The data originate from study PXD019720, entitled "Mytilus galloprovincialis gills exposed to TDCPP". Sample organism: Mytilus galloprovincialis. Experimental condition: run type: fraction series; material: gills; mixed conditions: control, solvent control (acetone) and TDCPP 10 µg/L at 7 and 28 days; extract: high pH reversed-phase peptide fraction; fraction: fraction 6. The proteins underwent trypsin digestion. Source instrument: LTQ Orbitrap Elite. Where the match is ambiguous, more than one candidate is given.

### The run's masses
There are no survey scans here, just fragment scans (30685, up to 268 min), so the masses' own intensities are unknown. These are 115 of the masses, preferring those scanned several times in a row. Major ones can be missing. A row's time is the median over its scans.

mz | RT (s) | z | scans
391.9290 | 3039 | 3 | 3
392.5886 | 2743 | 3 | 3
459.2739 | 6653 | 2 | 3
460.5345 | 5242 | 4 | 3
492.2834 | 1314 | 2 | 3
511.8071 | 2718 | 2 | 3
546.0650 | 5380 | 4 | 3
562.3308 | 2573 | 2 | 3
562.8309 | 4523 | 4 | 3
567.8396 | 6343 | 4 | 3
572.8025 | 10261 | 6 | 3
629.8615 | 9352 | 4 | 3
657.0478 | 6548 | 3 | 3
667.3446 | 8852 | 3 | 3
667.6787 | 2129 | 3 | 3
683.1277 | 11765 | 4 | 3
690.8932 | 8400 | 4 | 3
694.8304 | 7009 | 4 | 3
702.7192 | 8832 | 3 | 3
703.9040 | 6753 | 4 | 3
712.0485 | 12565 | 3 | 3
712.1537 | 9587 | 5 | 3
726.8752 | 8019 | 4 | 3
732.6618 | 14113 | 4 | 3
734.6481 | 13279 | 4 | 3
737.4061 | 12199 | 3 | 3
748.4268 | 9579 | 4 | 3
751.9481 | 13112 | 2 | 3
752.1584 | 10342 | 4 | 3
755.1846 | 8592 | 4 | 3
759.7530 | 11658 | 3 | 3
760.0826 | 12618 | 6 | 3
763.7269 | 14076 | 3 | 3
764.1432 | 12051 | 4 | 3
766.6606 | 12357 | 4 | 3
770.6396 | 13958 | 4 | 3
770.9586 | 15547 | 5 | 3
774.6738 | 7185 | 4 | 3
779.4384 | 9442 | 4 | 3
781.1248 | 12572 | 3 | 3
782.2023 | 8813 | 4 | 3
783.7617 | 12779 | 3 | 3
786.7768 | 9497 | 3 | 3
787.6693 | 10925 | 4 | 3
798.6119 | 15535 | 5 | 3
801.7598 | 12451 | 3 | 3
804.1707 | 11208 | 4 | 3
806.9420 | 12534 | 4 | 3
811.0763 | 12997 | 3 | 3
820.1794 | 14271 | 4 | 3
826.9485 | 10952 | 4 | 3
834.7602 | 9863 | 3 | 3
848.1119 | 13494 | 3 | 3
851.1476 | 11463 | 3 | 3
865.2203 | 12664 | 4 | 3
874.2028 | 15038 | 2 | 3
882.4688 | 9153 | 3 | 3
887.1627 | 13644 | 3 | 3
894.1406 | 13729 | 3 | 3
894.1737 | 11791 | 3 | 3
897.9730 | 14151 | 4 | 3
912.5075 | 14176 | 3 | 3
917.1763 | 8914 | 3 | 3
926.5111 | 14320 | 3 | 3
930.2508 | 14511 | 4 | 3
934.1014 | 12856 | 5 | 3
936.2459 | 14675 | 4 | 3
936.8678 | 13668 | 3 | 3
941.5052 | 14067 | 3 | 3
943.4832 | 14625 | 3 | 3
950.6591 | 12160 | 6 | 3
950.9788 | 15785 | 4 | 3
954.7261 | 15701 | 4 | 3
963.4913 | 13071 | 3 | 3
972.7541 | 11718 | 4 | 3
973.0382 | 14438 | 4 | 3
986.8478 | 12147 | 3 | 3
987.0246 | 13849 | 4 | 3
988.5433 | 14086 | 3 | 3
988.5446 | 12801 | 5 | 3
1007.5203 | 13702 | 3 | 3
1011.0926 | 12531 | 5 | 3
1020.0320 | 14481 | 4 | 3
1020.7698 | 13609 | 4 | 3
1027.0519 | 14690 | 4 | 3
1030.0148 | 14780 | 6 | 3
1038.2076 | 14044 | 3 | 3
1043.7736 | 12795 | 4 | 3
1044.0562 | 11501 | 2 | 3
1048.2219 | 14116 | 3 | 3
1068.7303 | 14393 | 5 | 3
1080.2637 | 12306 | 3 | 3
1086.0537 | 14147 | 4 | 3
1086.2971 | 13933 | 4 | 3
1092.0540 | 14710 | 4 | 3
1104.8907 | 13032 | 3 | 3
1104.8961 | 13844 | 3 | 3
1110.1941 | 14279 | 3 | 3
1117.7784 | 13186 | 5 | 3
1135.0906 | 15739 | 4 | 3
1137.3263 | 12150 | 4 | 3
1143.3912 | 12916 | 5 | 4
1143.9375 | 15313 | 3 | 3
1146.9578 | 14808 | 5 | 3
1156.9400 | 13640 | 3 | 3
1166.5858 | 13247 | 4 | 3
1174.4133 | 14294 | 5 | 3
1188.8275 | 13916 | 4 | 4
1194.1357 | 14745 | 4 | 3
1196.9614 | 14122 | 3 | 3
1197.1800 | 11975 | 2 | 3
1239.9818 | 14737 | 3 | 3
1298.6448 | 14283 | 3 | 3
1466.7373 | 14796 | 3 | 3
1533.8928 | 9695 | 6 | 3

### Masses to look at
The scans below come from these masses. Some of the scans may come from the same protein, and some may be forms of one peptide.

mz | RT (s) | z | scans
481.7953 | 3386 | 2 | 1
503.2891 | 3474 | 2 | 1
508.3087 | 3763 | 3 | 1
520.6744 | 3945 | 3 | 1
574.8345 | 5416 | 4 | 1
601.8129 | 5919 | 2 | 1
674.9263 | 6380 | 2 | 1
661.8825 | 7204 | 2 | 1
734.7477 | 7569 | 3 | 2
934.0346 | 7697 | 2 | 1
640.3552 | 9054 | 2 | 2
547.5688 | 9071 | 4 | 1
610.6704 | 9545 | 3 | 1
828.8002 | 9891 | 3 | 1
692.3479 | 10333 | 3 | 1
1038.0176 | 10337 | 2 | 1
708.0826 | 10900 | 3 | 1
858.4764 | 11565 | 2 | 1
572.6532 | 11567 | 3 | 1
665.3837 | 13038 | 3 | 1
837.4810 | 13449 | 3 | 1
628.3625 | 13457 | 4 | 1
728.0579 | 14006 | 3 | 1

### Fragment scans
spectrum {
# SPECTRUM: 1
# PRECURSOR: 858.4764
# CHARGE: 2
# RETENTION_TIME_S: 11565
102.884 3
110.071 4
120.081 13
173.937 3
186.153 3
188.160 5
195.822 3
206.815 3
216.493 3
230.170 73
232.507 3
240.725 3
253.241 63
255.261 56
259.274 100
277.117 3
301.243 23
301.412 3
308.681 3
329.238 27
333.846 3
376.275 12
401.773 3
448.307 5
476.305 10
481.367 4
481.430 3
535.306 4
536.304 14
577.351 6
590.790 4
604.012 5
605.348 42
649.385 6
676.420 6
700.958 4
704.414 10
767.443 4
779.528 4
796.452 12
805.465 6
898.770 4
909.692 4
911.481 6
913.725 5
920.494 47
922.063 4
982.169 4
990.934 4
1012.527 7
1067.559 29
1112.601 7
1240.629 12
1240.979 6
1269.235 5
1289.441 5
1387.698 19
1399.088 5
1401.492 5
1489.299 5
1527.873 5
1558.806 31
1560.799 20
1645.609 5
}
Labelled peaks: {"376.275": "y1 +K[TMT6plex]", "536.304": "y2 +C[Carbamidomethyl]", "649.385": "y3 +L", "796.452": "y4 +F", "911.481": "y5 +D", "1012.527": "y6 +T", "1240.629": "y8 +EV", "1387.698": "y9 +F", "329.238": "b1 +[TMT6plex]-V", "476.305": "b2 +F", "605.348": "b3 +E", "704.414": "b4 +V", "805.465": "b5 +T", "920.494": "b6 +D", "1067.559": "b7 +F", "301.243": "a1", "448.307": "a2", "577.351": "a3", "676.420": "a4", "120.081": "imm F", "230.170": "tag ion"}
Peptide candidates:
1. [TMT6plex]-VFEVTDFLC[Carbamidomethyl]K[TMT6plex] 99%
Source protein: EF-hand domain-containing protein (MGAL_10B074860, A0A8B6GHU1)

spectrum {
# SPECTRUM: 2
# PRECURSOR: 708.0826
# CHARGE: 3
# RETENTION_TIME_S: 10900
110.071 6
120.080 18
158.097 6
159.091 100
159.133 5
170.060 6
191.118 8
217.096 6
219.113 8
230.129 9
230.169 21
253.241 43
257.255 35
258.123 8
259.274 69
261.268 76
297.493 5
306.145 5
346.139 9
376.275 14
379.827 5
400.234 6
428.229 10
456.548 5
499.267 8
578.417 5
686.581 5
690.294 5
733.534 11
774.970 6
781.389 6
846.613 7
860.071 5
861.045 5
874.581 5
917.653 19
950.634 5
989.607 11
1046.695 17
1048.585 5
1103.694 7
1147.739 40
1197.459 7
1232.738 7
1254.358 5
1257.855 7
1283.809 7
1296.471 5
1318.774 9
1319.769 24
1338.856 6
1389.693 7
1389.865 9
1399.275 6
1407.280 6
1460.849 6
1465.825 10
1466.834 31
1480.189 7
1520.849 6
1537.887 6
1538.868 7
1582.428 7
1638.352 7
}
Labelled peaks: {"376.275": "y1 +K[TMT6plex]", "733.534": "y2 +K[TMT6plex]", "846.613": "y3 +I", "917.653": "y4 +A", "1046.695": "y5 +E", "1147.739": "y6 +T", "1389.865": "y8 +EI", "428.229": "b4", "499.267": "b5 +A", "1389.693": "b13", "400.234": "a4", "306.145": "AFS internal", "120.080": "imm F", "159.091": "imm W", "230.169": "tag ion"}
Peptide candidates:
1. AGLWAFSEITEAIK[TMT6plex]K[TMT6plex] 99%
Source protein: EF-hand domain-containing protein (MGAL_10B074860, A0A8B6GHU1)

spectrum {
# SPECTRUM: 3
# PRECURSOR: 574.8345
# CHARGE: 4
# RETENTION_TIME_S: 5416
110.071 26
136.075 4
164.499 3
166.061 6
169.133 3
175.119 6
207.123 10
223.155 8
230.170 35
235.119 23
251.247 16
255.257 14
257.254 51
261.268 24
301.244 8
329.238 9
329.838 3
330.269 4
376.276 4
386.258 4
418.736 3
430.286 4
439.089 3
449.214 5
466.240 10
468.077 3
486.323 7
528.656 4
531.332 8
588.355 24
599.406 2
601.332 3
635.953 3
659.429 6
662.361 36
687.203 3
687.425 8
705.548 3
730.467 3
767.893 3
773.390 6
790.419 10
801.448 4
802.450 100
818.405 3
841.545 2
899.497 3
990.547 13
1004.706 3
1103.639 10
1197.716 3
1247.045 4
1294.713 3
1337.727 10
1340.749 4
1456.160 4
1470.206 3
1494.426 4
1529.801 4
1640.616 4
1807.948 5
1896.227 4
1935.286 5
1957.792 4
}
Labelled peaks: {"175.119": "y1 +R", "466.240": "y4 +YGA", "662.361": "y6 +PV", "790.419": "y7 +Q", "329.238": "b1 +[TMT6plex]-V", "430.286": "b2 +T", "531.332": "b3 +T", "588.355": "b4 +G", "687.425": "b5 +V", "802.450": "b6 +D", "899.497": "b7 +P", "449.214": "y4-NH3", "773.390": "y7-NH3", "301.244": "a1", "659.429": "a5", "207.123": "PH-CO internal", "235.119": "PH internal", "486.323": "K[TMT6plex]Q internal", "599.406": "IK[TMT6plex]Q internal", "110.071": "imm H", "136.075": "imm Y", "230.170": "tag ion"}
Peptide candidates:
1. [TMT6plex]-VTTGVDPHIK[TMT6plex]QPVYGAR 99%
Source protein: a variant or close relative of EF-hand domain-containing protein (MGAL_10B074860, A0A8B6GHU1)

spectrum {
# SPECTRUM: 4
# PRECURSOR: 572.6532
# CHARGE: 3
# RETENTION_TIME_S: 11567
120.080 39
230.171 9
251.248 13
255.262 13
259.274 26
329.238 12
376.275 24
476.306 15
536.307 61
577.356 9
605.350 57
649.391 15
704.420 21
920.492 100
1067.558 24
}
The same neutral mass as scan 1, in a different charge state and at about the same time. Shared peaks include scan 1's b2, b3, b4, b6, b7, y1, y2 and y3.
Labelled peaks: {"376.275": "y1 +K[TMT6plex]", "536.307": "y2 +C[Carbamidomethyl]", "649.391": "y3 +L", "329.238": "b1 +[TMT6plex]-V", "476.306": "b2 +F", "605.350": "b3 +E", "704.420": "b4 +V", "920.492": "b6 +TD", "1067.558": "b7 +F", "577.356": "a3", "120.080": "imm F", "230.171": "tag ion"}
Peptide candidates:
1. [TMT6plex]-VFEVTDFLC[Carbamidomethyl]K[TMT6plex] 99%
Source protein: EF-hand domain-containing protein (MGAL_10B074860, A0A8B6GHU1)

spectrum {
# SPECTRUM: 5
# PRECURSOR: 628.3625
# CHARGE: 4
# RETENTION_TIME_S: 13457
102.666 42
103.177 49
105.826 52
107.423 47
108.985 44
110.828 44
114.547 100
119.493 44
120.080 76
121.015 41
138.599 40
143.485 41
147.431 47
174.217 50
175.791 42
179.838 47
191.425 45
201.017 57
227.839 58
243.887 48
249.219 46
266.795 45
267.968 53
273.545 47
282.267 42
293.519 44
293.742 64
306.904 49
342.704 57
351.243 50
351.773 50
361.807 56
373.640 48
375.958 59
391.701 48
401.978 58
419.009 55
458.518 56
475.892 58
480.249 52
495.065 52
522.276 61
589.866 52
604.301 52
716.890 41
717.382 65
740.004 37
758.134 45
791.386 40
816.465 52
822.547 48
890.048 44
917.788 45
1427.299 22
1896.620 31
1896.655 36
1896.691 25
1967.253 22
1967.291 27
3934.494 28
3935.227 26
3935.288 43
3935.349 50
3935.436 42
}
Labelled peaks: {"604.301": "y5", "717.382": "y6 +L", "816.465": "y7 +V", "522.276": "b2 +[TMT6plex]-YE", "120.080": "imm F"}
Peptide candidates:
1. [TMT6plex]-YEVLK[TMT6plex]DLDLFVLDNSIR 90%
Source protein: EF-hand domain-containing protein (MGAL_10B074860, A0A8B6GHU1)

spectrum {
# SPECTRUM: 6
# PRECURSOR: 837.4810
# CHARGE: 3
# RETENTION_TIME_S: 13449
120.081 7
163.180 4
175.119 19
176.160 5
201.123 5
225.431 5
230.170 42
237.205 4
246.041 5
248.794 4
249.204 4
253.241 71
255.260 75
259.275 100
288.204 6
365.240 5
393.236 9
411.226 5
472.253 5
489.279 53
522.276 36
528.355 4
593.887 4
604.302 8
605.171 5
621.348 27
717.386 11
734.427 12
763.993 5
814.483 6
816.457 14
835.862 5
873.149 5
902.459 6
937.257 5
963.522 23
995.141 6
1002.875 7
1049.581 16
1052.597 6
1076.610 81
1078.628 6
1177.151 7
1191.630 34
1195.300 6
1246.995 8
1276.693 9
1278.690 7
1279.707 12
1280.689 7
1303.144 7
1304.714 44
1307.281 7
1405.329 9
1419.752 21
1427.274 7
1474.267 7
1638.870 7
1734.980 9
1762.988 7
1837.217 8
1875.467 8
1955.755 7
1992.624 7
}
The same neutral mass as scan 5, at another charge and at about the same time. The peaks in common include that scan's b2, y5, y6 and y7.
Labelled peaks: {"175.119": "y1 +R", "288.204": "y2 +I", "489.279": "y4 +NS", "604.302": "y5 +D", "717.386": "y6 +L", "816.457": "y7 +V", "963.522": "y8 +F", "1076.610": "y9 +L", "1191.630": "y10 +D", "1304.714": "y11 +L", "1419.752": "y12 +D", "393.236": "b1 +[TMT6plex]-Y", "522.276": "b2 +E", "621.348": "b3 +V", "734.427": "b4 +L", "472.253": "y4-NH3", "365.240": "a1", "201.123": "SI internal", "120.081": "imm F", "230.170": "tag ion"}
Peptide candidates:
1. [TMT6plex]-YEVLK[TMT6plex]DLDLFVLDNSIR 99%
Source protein: EF-hand domain-containing protein (MGAL_10B074860, A0A8B6GHU1)

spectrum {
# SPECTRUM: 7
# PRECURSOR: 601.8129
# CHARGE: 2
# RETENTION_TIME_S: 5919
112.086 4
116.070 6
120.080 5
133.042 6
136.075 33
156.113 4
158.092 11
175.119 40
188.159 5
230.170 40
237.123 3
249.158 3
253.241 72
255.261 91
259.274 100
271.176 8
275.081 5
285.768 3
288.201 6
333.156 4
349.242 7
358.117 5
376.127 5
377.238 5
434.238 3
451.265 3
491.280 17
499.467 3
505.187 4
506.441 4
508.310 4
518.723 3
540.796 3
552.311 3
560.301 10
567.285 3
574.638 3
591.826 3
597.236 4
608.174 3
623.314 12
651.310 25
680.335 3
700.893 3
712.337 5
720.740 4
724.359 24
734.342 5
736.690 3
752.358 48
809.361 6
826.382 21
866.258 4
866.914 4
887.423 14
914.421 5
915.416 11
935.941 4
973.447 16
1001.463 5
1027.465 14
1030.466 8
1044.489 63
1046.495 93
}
Labelled peaks: {"175.119": "y1 +R", "288.201": "y2 +L", "451.265": "y3 +Y", "552.311": "y4 +T", "712.337": "y5 +C[Carbamidomethyl]", "826.382": "y6 +N", "377.238": "b1 +[TMT6plex]-F", "491.280": "b2 +N", "651.310": "b3 +C[Carbamidomethyl]", "752.358": "b4 +T", "915.416": "b5 +Y", "158.092": "y1-NH3", "271.176": "y2-NH3", "434.238": "y3-NH3", "809.361": "y6-NH3", "734.342": "b4-H2O", "349.242": "a1", "623.314": "a3", "724.359": "a4", "887.423": "a5", "358.117": "NC[Carbamidomethyl]T-H2O internal", "376.127": "NC[Carbamidomethyl]T internal", "112.086": "imm R-NH3", "120.080": "imm F", "133.042": "imm C(cam)", "136.075": "imm Y", "230.170": "tag ion"}
Peptide candidates:
1. [TMT6plex]-FNC[Carbamidomethyl]TYLR 99%
Source protein: EF-hand domain-containing protein (MGAL_10B074860, A0A8B6GHU1)

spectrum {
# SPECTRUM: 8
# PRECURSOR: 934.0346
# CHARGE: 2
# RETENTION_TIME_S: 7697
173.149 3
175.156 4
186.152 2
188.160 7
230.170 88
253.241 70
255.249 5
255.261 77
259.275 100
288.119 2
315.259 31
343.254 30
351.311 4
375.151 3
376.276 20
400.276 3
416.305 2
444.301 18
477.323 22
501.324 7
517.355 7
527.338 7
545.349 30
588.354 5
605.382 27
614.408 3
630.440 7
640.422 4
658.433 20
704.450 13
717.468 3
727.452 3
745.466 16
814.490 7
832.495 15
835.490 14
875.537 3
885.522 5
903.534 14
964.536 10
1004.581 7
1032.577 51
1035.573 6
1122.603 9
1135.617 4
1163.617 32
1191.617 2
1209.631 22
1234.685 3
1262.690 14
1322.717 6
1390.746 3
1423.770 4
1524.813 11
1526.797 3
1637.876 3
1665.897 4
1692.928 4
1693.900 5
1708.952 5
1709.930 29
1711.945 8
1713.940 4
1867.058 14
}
Labelled peaks: {"376.276": "y1 +K[TMT6plex]", "477.323": "y2 +T", "605.382": "y3 +Q", "704.450": "y4 +V", "835.490": "y5 +M", "964.536": "y6 +E", "1035.573": "y7 +A", "1122.603": "y8 +S", "1209.631": "y9 +S", "1322.717": "y10 +L", "1423.770": "y11 +T", "1524.813": "y12 +T", "343.254": "b1 +[TMT6plex]-I", "444.301": "b2 +T", "545.349": "b3 +T", "658.433": "b4 +L", "745.466": "b5 +S", "832.495": "b6 +S", "903.534": "b7 +A", "1032.577": "b8 +E", "1163.617": "b9 +M", "1262.690": "b10 +V", "1390.746": "b11 +Q", "588.354": "y3-NH3", "1191.617": "y9-H2O", "527.338": "b3-H2O", "640.422": "b4-H2O", "727.452": "b5-H2O", "814.490": "b6-H2O", "885.522": "b7-H2O", "315.259": "a1", "416.305": "a2", "517.355": "a3", "630.440": "a4", "717.468": "a5", "875.537": "a7", "1004.581": "a8", "1135.617": "a9", "1234.685": "a10", "1867.058": "parent", "288.119": "SAE internal", "375.151": "SSAE internal", "230.170": "tag ion"}
Peptide candidates:
1. [TMT6plex]-ITTLSSAEMVQTK[TMT6plex] 99%
Source protein: EF-hand domain-containing protein (MGAL_10B074860, A0A8B6GHU1)

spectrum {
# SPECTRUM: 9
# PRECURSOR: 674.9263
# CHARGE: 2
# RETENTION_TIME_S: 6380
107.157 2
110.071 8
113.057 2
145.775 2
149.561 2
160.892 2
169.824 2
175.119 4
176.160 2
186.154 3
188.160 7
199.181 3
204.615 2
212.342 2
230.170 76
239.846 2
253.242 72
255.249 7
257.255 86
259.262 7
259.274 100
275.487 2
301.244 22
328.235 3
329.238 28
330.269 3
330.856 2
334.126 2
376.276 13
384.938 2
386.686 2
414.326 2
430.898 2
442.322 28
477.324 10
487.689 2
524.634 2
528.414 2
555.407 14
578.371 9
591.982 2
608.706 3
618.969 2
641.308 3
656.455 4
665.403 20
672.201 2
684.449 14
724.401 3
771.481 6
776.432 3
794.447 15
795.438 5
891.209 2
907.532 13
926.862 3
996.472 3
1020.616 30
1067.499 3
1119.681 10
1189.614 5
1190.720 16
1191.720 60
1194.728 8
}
Labelled peaks: {"376.276": "y1 +K[TMT6plex]", "477.324": "y2 +T", "578.371": "y3 +T", "665.403": "y4 +S", "794.447": "y5 +E", "907.532": "y6 +L", "1020.616": "y7 +L", "329.238": "b1 +[TMT6plex]-V", "442.322": "b2 +L", "555.407": "b3 +L", "684.449": "b4 +E", "771.481": "b5 +S", "776.432": "y5-H2O", "301.244": "a1", "414.326": "a2", "656.455": "a4", "230.170": "tag ion"}
Peptide candidates:
1. [TMT6plex]-VLLESTTK[TMT6plex] 99%
Source protein: Uncharacterized protein (MGAL_10B015626, A0A8B6FJ85)

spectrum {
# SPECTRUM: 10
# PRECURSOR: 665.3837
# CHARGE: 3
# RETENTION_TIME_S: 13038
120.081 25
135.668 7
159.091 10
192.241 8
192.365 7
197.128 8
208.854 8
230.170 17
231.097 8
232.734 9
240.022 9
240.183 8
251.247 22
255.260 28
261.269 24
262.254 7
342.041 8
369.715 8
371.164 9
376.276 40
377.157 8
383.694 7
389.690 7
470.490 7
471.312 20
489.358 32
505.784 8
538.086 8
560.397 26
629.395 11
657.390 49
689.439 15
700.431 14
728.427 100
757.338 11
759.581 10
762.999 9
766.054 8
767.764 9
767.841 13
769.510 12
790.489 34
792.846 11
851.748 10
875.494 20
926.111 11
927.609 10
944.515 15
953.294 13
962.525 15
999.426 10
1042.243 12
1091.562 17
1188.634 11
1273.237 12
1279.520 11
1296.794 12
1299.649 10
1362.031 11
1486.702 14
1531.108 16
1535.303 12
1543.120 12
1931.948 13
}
Labelled peaks: {"376.276": "y1 +K[TMT6plex]", "489.358": "y2 +I", "560.397": "y3 +A", "689.439": "y4 +E", "790.489": "y5 +T", "471.312": "b3 +[TMT6plex]-AGL", "657.390": "b4 +W", "728.427": "b5 +A", "875.494": "b6 +F", "962.525": "b7 +S", "1091.562": "b8 +E", "944.515": "b7-H2O", "629.395": "a4", "700.431": "a5", "231.097": "TE internal", "120.081": "imm F", "159.091": "imm W", "230.170": "tag ion"}
Peptide candidates:
1. [TMT6plex]-AGLWAFSEITEAIK[TMT6plex] 99%
Source protein: EF-hand domain-containing protein (MGAL_10B074860, A0A8B6GHU1)

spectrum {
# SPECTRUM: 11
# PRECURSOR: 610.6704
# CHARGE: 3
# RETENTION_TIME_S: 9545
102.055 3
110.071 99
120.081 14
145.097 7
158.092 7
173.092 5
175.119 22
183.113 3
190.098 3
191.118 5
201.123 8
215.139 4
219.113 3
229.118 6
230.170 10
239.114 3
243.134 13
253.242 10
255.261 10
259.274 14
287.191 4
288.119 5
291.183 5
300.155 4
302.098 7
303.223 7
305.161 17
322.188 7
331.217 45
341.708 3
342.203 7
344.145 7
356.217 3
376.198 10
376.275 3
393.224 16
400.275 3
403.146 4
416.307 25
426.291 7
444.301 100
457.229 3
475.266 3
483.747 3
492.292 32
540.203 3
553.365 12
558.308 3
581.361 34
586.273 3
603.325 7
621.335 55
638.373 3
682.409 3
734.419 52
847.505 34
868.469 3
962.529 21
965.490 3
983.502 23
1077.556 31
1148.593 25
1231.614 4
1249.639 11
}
Labelled peaks: {"175.119": "y1 +R", "322.188": "y2 +F", "393.224": "y3 +A", "492.292": "y4 +V", "621.335": "y5 +E", "734.419": "y6 +L", "847.505": "y7 +L", "962.529": "y8 +D", "1077.556": "y9 +D", "1148.593": "y10 +A", "1249.639": "y11 +T", "331.217": "b1 +[TMT6plex]-T", "444.301": "b2 +I", "581.361": "b3 +H", "291.183": "b3++", "682.409": "b4 +T", "341.708": "b4++", "868.469": "b6 +AD", "983.502": "b7 +D", "158.092": "y1-NH3", "305.161": "y2-NH3", "376.198": "y3-NH3", "475.266": "y4-NH3", "603.325": "y5-H2O", "426.291": "b2-H2O", "965.490": "b7-H2O", "303.223": "a1", "416.307": "a2", "553.365": "a3", "145.097": "TA-CO internal", "173.092": "TA internal", "191.118": "AF-CO internal", "201.123": "DL-CO internal", "215.139": "LE-CO internal", "219.113": "AF internal", "229.118": "DL internal", "239.114": "HT internal", "243.134": "LE internal", "288.119": "TAD internal", "300.155": "EVA internal", "302.098": "ADD internal", "342.203": "DLL internal", "344.145": "DDL internal", "356.217": "LLE internal", "403.146": "TADD internal", "457.229": "DDLL internal", "102.055": "imm E", "110.071": "imm H", "120.081": "imm F", "230.170": "tag ion"}
Peptide candidates:
1. [TMT6plex]-TIHTADDLLEVAFR 99%
Source protein: EF-hand domain-containing protein (MGAL_10B074860, A0A8B6GHU1)

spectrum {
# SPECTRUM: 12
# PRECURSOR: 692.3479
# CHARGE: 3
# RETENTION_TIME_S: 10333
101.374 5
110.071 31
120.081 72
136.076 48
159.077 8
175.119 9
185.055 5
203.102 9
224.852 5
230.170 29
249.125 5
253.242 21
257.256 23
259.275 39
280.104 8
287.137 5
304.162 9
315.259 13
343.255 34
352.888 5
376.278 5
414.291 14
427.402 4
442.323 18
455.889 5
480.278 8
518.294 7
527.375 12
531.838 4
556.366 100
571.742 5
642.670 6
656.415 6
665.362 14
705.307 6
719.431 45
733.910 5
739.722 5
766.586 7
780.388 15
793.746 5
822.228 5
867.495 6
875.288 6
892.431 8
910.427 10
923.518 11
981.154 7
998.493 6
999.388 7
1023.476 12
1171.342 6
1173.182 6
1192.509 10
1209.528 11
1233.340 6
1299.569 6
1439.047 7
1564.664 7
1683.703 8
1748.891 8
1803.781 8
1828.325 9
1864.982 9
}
Labelled peaks: {"175.119": "y1 +R", "304.162": "y2 +E", "518.294": "y4 +TI", "665.362": "y5 +F", "780.388": "y6 +D", "1023.476": "y8 +NE", "343.255": "b1 +[TMT6plex]-L", "442.323": "b2 +V", "556.366": "b3 +N", "719.431": "b4 +Y", "923.518": "b6 +FG", "287.137": "y2-NH3", "1192.509": "y10-NH3", "315.259": "a1", "249.125": "FT internal", "120.081": "imm F", "136.076": "imm Y", "230.170": "tag ion"}
Peptide candidates:
1. [TMT6plex]-LVNYFGENEDFTIER 99%
Source protein: EF-hand domain-containing protein (MGAL_10B074860, A0A8B6GHU1)

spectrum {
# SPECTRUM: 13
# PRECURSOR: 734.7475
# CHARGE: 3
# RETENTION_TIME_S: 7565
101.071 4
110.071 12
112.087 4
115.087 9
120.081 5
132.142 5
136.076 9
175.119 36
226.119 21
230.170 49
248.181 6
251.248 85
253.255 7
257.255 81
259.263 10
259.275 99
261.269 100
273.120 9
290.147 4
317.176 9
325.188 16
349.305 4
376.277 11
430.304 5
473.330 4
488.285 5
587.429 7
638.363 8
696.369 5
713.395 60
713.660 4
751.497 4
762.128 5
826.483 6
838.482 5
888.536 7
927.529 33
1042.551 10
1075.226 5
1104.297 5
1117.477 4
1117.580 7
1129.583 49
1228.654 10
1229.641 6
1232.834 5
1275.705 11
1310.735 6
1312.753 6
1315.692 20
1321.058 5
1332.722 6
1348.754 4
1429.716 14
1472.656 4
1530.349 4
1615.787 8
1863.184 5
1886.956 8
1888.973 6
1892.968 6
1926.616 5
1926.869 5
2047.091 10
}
Labelled peaks: {"175.119": "y1 +R", "290.147": "y2 +D", "488.285": "y4 +VV", "713.395": "y6 +PQ", "826.483": "y7 +L", "927.529": "y8 +T", "1042.551": "y9 +D", "1129.583": "y10 +S", "1228.654": "y11 +V", "1315.692": "y12 +S", "1429.716": "y13 +N", "1615.787": "y14 +W", "587.429": "b1 +[TMT6plex]-K[TMT6plex]", "1275.705": "b7", "638.363": "b7++", "273.120": "y2-NH3", "696.369": "y6-NH3", "325.188": "PQV internal", "101.071": "imm Q", "112.087": "imm R-NH3", "230.170": "tag ion"}
Peptide candidates:
1. [TMT6plex]-K[TMT6plex]WNSVSDTLPQVVDR 99%
Source protein: Dynactin 2 (MGAL_10B003874, A0A8B6GFK9)

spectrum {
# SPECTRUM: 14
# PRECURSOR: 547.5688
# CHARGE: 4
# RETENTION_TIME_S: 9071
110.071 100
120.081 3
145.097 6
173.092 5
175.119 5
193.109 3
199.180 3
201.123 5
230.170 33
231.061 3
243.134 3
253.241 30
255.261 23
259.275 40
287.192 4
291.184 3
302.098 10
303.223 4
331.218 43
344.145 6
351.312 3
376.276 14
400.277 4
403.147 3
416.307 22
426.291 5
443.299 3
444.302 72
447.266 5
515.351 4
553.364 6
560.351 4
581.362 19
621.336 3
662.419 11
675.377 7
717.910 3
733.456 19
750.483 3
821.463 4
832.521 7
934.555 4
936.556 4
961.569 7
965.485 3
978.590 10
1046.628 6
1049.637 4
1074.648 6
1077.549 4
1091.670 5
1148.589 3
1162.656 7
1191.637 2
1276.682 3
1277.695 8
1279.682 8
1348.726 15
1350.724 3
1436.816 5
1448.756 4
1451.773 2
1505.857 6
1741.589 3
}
Compared with scan 11, the neutral mass is about 357.26 Da heavier. Recurring here: that scan's b1, b2, b3 and b3++. Shifted by that mass: that scan's y3 to 750.483 (y4 here), y5 to 978.590 (y6 here), y6 to 1091.670 (y7 here), y10 to 1505.857 (y11 here).
Labelled peaks: {"376.276": "y1 +K[TMT6plex]", "750.483": "y4 +AFR", "978.590": "y6 +EV", "1091.670": "y7 +L", "717.910": "y10++ +DDL", "1505.857": "y11 +A", "331.218": "b1 +[TMT6plex]-T", "444.302": "b2 +I", "581.362": "b3 +H", "291.184": "b3++", "515.351": "y2-NH3", "662.419": "y3-NH3", "733.456": "y4-NH3", "832.521": "y5-NH3", "961.569": "y6-NH3", "1074.648": "y7-NH3", "426.291": "b2-H2O", "965.485": "b7-H2O", "303.223": "a1", "416.307": "a2", "553.364": "a3", "145.097": "TA-CO internal", "173.092": "TA internal", "231.061": "DD internal", "243.134": "LE internal", "302.098": "ADD internal", "344.145": "DDL internal", "403.147": "TADD internal", "110.071": "imm H", "120.081": "imm F", "230.170": "tag ion"}
Peptide candidates:
1. [TMT6plex]-TIHTADDLLEVAFRK[TMT6plex] 99%
Source protein: EF-hand domain-containing protein (MGAL_10B074860, A0A8B6GHU1)

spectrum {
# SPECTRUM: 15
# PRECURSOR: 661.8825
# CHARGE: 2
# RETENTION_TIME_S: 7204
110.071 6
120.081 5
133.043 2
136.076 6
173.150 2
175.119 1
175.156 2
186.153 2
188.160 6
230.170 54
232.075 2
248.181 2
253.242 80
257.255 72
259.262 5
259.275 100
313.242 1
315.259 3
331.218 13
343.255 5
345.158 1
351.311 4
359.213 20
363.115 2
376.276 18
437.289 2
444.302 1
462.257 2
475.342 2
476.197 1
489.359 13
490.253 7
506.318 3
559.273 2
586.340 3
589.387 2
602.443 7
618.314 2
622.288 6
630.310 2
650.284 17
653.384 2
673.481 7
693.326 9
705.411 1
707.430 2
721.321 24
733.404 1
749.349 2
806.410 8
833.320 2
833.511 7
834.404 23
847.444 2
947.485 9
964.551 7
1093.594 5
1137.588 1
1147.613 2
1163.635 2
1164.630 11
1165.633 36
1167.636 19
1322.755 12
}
Labelled peaks: {"376.276": "y1 +K[TMT6plex]", "489.359": "y2 +L", "602.443": "y3 +L", "673.481": "y4 +A", "833.511": "y5 +C[Carbamidomethyl]", "964.551": "y6 +M", "359.213": "b1 +[TMT6plex]-E", "490.253": "b2 +M", "650.284": "b3 +C[Carbamidomethyl]", "721.321": "b4 +A", "834.404": "b5 +L", "947.485": "b6 +L", "331.218": "a1", "462.257": "a2", "622.288": "a3", "693.326": "a4", "806.410": "a5", "1322.755": "parent", "345.158": "C[Carbamidomethyl]AL internal", "363.115": "MC[Carbamidomethyl]A internal", "476.197": "MC[Carbamidomethyl]AL internal", "133.043": "imm C(cam)", "230.170": "tag ion"}
Peptide candidates:
1. [TMT6plex]-EMC[Carbamidomethyl]ALLK[TMT6plex] 99%
Source protein: EF-hand domain-containing protein (MGAL_10B074860, A0A8B6GHU1)

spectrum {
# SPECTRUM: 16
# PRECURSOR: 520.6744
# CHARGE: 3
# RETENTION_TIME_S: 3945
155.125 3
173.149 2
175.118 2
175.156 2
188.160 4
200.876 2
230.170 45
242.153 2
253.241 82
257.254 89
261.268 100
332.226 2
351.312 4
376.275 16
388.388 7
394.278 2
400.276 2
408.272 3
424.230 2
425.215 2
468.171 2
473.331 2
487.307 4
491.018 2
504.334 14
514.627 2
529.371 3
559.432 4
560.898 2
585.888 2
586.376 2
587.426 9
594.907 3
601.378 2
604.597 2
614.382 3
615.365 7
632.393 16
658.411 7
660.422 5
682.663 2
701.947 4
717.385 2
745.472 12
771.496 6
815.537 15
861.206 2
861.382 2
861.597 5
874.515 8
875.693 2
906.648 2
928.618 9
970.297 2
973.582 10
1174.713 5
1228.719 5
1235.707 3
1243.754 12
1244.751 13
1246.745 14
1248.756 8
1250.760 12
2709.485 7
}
Labelled peaks: {"376.275": "y1 +K[TMT6plex]", "504.334": "y2 +Q", "632.393": "y3 +Q", "745.472": "y4 +I", "874.515": "y5 +E", "973.582": "y6 +V", "587.426": "b1 +[TMT6plex]-K[TMT6plex]", "815.537": "b3 +VE", "408.272": "b3++", "928.618": "b4 +I", "614.382": "y3-H2O", "615.365": "y3-NH3", "559.432": "a1", "230.170": "tag ion"}
Peptide candidates:
1. [TMT6plex]-K[TMT6plex]VEIQQK[TMT6plex] 99%
Source protein: Hsp90 chaperone protein kinase-targeting subunit (MGAL_10B003765, A0A8B6E8R1)

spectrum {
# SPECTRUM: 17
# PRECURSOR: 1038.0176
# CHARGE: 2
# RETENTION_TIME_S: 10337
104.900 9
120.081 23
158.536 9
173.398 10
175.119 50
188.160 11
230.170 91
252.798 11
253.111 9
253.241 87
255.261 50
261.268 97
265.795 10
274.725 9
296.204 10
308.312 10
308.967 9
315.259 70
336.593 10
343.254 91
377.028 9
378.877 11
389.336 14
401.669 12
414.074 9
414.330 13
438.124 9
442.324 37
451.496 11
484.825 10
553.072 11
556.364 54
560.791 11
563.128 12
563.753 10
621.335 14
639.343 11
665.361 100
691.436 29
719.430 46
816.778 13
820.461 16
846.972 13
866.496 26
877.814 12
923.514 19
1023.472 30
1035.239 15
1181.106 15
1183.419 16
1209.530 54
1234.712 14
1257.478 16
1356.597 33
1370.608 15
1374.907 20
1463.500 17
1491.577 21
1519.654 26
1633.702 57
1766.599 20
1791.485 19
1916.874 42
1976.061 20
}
The same neutral mass as scan 12, at another charge and at about the same time. The peaks in common include scan 12's b1, b2, b3, b4, b6, y1, y5 and y8.
Labelled peaks: {"175.119": "y1 +R", "665.361": "y5", "1023.472": "y8 +NED", "1209.530": "y10 +GE", "1356.597": "y11 +F", "1519.654": "y12 +Y", "1633.702": "y13 +N", "343.254": "b1 +[TMT6plex]-L", "442.324": "b2 +V", "556.364": "b3 +N", "719.430": "b4 +Y", "866.496": "b5 +F", "923.514": "b6 +G", "315.259": "a1", "414.330": "a2", "691.436": "a4", "120.081": "imm F", "230.170": "tag ion"}
Peptide candidates:
1. [TMT6plex]-LVNYFGENEDFTIER 99%
Source protein: EF-hand domain-containing protein (MGAL_10B074860, A0A8B6GHU1)

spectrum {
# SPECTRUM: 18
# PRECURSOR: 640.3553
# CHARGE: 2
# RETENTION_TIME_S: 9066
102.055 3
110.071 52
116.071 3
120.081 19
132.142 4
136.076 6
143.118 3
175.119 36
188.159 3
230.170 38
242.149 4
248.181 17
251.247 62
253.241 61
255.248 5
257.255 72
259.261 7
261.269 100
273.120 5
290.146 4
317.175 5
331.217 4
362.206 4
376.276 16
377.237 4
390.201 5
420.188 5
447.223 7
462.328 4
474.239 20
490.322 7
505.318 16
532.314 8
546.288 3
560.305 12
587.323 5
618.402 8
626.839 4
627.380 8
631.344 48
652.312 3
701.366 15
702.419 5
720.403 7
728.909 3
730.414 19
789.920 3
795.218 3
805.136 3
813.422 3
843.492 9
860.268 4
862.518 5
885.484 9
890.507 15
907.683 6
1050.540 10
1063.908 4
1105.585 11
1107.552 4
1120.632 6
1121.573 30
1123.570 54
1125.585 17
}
Labelled peaks: {"175.119": "y1 +R", "290.146": "y2 +D", "720.403": "y6", "890.507": "y8 +GL", "390.201": "b1 +[TMT6plex]-C[Carbamidomethyl]", "447.223": "b2 +G", "560.305": "b3 +L", "631.344": "b4 +A", "730.414": "b5 +V", "843.492": "b6 +L", "1105.585": "b8 +FD", "273.120": "y2-NH3", "420.188": "y3-NH3", "362.206": "a1", "532.314": "a3", "702.419": "a5", "242.149": "GLA internal", "120.081": "imm F", "230.170": "tag ion"}
Peptide candidates:
1. [TMT6plex]-C[Carbamidomethyl]GLAVLFDR 99%
Source protein: EF-hand domain-containing protein (MGAL_10B074860, A0A8B6GHU1)

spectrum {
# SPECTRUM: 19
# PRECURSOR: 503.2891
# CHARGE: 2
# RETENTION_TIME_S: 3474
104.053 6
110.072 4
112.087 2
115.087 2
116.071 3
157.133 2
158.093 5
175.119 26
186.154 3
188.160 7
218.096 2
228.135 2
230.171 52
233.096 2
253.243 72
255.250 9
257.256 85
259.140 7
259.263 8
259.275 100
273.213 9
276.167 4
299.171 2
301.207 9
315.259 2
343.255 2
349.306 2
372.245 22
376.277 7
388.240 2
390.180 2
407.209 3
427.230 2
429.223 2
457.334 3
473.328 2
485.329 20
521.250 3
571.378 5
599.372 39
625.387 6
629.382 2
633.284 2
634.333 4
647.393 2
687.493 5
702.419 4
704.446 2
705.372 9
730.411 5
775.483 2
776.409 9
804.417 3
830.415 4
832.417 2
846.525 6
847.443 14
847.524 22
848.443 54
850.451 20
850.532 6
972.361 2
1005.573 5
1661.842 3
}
Labelled peaks: {"175.119": "y1 +R", "276.167": "y2 +T", "407.209": "y3 +M", "521.250": "y4 +N", "634.333": "y5 +I", "705.372": "y6 +A", "301.207": "b1 +[TMT6plex]-A", "372.245": "b2 +A", "485.329": "b3 +I", "599.372": "b4 +N", "730.411": "b5 +M", "158.093": "y1-NH3", "259.140": "y2-NH3", "390.180": "y3-NH3", "273.213": "a1", "457.334": "a3", "571.378": "a4", "702.419": "a5", "1005.573": "parent", "299.171": "AIN internal", "104.053": "imm M", "112.087": "imm R-NH3", "230.171": "tag ion"}
Peptide candidates:
1. [TMT6plex]-AAINMTR 99%
Source protein: EF-hand domain-containing protein (MGAL_10B074860, A0A8B6GHU1)

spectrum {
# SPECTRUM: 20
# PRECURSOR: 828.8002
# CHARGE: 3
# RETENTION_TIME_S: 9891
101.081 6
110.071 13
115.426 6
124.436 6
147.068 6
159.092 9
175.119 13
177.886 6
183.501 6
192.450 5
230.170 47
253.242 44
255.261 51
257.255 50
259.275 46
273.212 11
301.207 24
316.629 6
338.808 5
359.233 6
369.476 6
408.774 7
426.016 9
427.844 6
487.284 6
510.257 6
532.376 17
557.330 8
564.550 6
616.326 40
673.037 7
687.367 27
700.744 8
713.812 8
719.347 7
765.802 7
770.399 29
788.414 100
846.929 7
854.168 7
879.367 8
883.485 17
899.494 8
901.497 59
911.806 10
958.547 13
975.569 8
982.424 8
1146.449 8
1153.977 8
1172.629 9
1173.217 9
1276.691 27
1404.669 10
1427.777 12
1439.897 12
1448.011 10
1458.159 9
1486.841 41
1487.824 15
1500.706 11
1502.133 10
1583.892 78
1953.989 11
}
Labelled peaks: {"175.119": "y1 +R", "532.376": "y2 +K[TMT6plex]", "975.569": "y6", "1276.691": "y9 +SDV", "1486.841": "y11 +PL", "1583.892": "y12 +P", "301.207": "b1 +[TMT6plex]-A", "487.284": "b2 +W", "616.326": "b3 +E", "687.367": "b4 +A", "788.414": "b5 +T", "901.497": "b6 +L", "958.547": "y6-NH3", "770.399": "b5-H2O", "883.485": "b6-H2O", "273.212": "a1", "510.257": "PPLSD internal", "159.092": "imm W", "230.170": "tag ion"}
Peptide candidates:
1. [TMT6plex]-AWEATLPPLSDVSQLDK[TMT6plex]R 99%
Source protein: Cilia- and flagella-associated protein 91 (MGAL_10B051576, A0A8B6EW69)

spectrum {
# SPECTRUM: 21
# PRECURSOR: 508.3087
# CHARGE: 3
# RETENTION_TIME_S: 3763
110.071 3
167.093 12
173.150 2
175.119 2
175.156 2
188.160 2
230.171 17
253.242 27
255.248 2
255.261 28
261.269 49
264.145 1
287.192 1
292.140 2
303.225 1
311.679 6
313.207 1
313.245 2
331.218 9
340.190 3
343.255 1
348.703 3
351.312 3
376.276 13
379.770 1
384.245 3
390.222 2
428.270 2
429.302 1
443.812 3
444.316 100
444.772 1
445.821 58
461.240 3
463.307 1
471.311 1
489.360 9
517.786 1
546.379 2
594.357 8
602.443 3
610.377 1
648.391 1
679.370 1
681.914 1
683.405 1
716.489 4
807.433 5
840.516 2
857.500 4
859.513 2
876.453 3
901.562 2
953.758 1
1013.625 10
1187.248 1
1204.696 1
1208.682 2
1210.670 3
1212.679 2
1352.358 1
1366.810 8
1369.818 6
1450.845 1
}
Labelled peaks: {"376.276": "y1 +K[TMT6plex]", "489.360": "y2 +L", "602.443": "y3 +L", "716.489": "y4 +N", "901.562": "y6 +GQ", "331.218": "b1 +[TMT6plex]-T", "428.270": "b2 +P", "311.679": "b3++ +H[Carbamidomethyl]", "679.370": "b4 +G", "340.190": "b4++", "807.433": "b5 +Q", "461.240": "b6++ +N", "517.786": "b7++ +L", "303.225": "a1", "594.357": "a3", "110.071": "imm H", "230.171": "tag ion"}
Peptide candidates:
1. [TMT6plex]-TPH[Carbamidomethyl]GQNLLK[TMT6plex] 90%
Source protein: EF-hand domain-containing protein (MGAL_10B074860, A0A8B6GHU1)

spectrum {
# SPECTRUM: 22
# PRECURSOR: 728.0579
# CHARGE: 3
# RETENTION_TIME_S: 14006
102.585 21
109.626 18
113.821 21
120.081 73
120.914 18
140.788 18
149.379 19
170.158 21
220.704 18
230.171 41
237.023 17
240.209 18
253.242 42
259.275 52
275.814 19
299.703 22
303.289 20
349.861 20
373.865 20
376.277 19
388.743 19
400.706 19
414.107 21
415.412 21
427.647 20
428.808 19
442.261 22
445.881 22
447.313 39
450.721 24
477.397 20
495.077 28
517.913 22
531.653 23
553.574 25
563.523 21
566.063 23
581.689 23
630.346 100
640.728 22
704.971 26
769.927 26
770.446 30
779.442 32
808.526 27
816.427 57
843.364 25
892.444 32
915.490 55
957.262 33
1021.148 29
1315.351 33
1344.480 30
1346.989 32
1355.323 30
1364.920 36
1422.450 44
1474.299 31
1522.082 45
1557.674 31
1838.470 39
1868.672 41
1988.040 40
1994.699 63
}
Labelled peaks: {"376.277": "y1 +K[TMT6plex]", "447.313": "y2 +A", "630.346": "b3 +[TMT6plex]-WVD", "816.427": "b4 +W", "915.490": "b5 +V", "120.081": "imm F", "230.171": "tag ion"}
Peptide candidates:
1. [TMT6plex]-WVDWVFENLSTEAK[TMT6plex] 70%
2. other 30%
Source protein: EF-hand domain-containing protein (MGAL_10B074860, A0A8B6GHU1), if the peptide is right

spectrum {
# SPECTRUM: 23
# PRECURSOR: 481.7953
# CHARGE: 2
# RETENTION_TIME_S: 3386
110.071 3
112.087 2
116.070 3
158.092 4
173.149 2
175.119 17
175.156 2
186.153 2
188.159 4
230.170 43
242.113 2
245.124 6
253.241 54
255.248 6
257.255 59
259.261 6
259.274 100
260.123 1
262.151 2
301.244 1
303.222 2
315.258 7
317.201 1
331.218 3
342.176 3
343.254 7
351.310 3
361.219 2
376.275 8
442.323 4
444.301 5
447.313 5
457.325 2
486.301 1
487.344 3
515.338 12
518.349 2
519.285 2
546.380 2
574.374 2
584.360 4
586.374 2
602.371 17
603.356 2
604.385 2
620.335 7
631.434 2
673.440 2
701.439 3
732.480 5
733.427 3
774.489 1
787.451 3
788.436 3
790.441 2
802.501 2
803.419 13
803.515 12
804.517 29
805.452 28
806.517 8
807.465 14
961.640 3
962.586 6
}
Labelled peaks: {"175.119": "y1 +R", "262.151": "y2 +S", "361.219": "y3 +V", "519.285": "y5 +AS", "620.335": "y6 +T", "343.254": "b1 +[TMT6plex]-L", "444.301": "b2 +T", "515.338": "b3 +A", "602.371": "b4 +S", "701.439": "b5 +V", "158.092": "y1-NH3", "245.124": "y2-NH3", "584.360": "b4-H2O", "315.258": "a1", "487.344": "a3", "574.374": "a4", "673.440": "a5", "962.586": "parent", "112.087": "imm R-NH3", "230.170": "tag ion"}
Peptide candidates:
1. [TMT6plex]-LTASVSR 99%
Source protein: Uncharacterized protein (MGAL_10B074033, A0A8B6GQ25)

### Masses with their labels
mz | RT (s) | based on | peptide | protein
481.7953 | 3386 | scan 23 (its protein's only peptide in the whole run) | [TMT6plex]-LTASVSR | Uncharacterized protein (A0A8B6GQ25) (rests on one peptide)
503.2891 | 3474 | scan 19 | [TMT6plex]-AAINMTR | EF-hand domain-containing protein (A0A8B6GHU1)
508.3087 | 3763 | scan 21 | [TMT6plex]-TPH[Carbamidomethyl]GQNLLK[TMT6plex] | EF-hand domain-containing protein (A0A8B6GHU1)
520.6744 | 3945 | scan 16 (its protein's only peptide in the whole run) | [TMT6plex]-K[TMT6plex]VEIQQK[TMT6plex] | Hsp90 chaperone protein kinase-targeting subunit (A0A8B6E8R1) (rests on one peptide)
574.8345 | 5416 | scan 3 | [TMT6plex]-VTTGVDPHIK[TMT6plex]QPVYGAR | a variant or close relative of EF-hand domain-containing protein (A0A8B6GHU1)
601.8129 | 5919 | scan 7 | [TMT6plex]-FNC[Carbamidomethyl]TYLR | EF-hand domain-containing protein (A0A8B6GHU1)
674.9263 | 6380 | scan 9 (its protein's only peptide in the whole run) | [TMT6plex]-VLLESTTK[TMT6plex] | Uncharacterized protein (A0A8B6FJ85) (rests on one peptide)
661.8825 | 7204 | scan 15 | [TMT6plex]-EMC[Carbamidomethyl]ALLK[TMT6plex] | EF-hand domain-containing protein (A0A8B6GHU1)
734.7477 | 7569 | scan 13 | [TMT6plex]-K[TMT6plex]WNSVSDTLPQVVDR | Dynactin 2 (A0A8B6GFK9)
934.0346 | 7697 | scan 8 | [TMT6plex]-ITTLSSAEMVQTK[TMT6plex] | EF-hand domain-containing protein (A0A8B6GHU1)
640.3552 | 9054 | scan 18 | [TMT6plex]-C[Carbamidomethyl]GLAVLFDR | EF-hand domain-containing protein (A0A8B6GHU1)
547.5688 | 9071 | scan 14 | [TMT6plex]-TIHTADDLLEVAFRK[TMT6plex] | EF-hand domain-containing protein (A0A8B6GHU1)
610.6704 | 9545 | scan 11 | [TMT6plex]-TIHTADDLLEVAFR | EF-hand domain-containing protein (A0A8B6GHU1)
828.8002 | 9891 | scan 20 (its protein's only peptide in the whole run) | [TMT6plex]-AWEATLPPLSDVSQLDK[TMT6plex]R | Cilia- and flagella-associated protein 91 (A0A8B6EW69) (rests on one peptide)
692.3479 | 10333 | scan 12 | [TMT6plex]-LVNYFGENEDFTIER | EF-hand domain-containing protein (A0A8B6GHU1)
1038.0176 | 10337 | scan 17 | [TMT6plex]-LVNYFGENEDFTIER | EF-hand domain-containing protein (A0A8B6GHU1)
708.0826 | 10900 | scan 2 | AGLWAFSEITEAIK[TMT6plex]K[TMT6plex] | EF-hand domain-containing protein (A0A8B6GHU1)
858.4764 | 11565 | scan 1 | [TMT6plex]-VFEVTDFLC[Carbamidomethyl]K[TMT6plex] | EF-hand domain-containing protein (A0A8B6GHU1)
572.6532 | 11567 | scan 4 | [TMT6plex]-VFEVTDFLC[Carbamidomethyl]K[TMT6plex] | EF-hand domain-containing protein (A0A8B6GHU1)
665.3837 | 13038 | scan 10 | [TMT6plex]-AGLWAFSEITEAIK[TMT6plex] | EF-hand domain-containing protein (A0A8B6GHU1)
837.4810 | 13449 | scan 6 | [TMT6plex]-YEVLK[TMT6plex]DLDLFVLDNSIR | EF-hand domain-containing protein (A0A8B6GHU1)
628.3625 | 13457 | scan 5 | [TMT6plex]-YEVLK[TMT6plex]DLDLFVLDNSIR | EF-hand domain-containing protein (A0A8B6GHU1)
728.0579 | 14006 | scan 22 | [TMT6plex]-WVDWVFENLSTEAK[TMT6plex] (uncertain) | EF-hand domain-containing protein (A0A8B6GHU1), if the peptide is right

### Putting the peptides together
- Scans 1, 2, 3, 4, 5, 6, 7, 8, 10, 11, 12, 14, 15, 17, 18, 19 and 21: 14 peptides of EF-hand domain-containing protein (MGAL_10B074860, A0A8B6GHU1) or of its close relatives. Scan 22 may belong here too.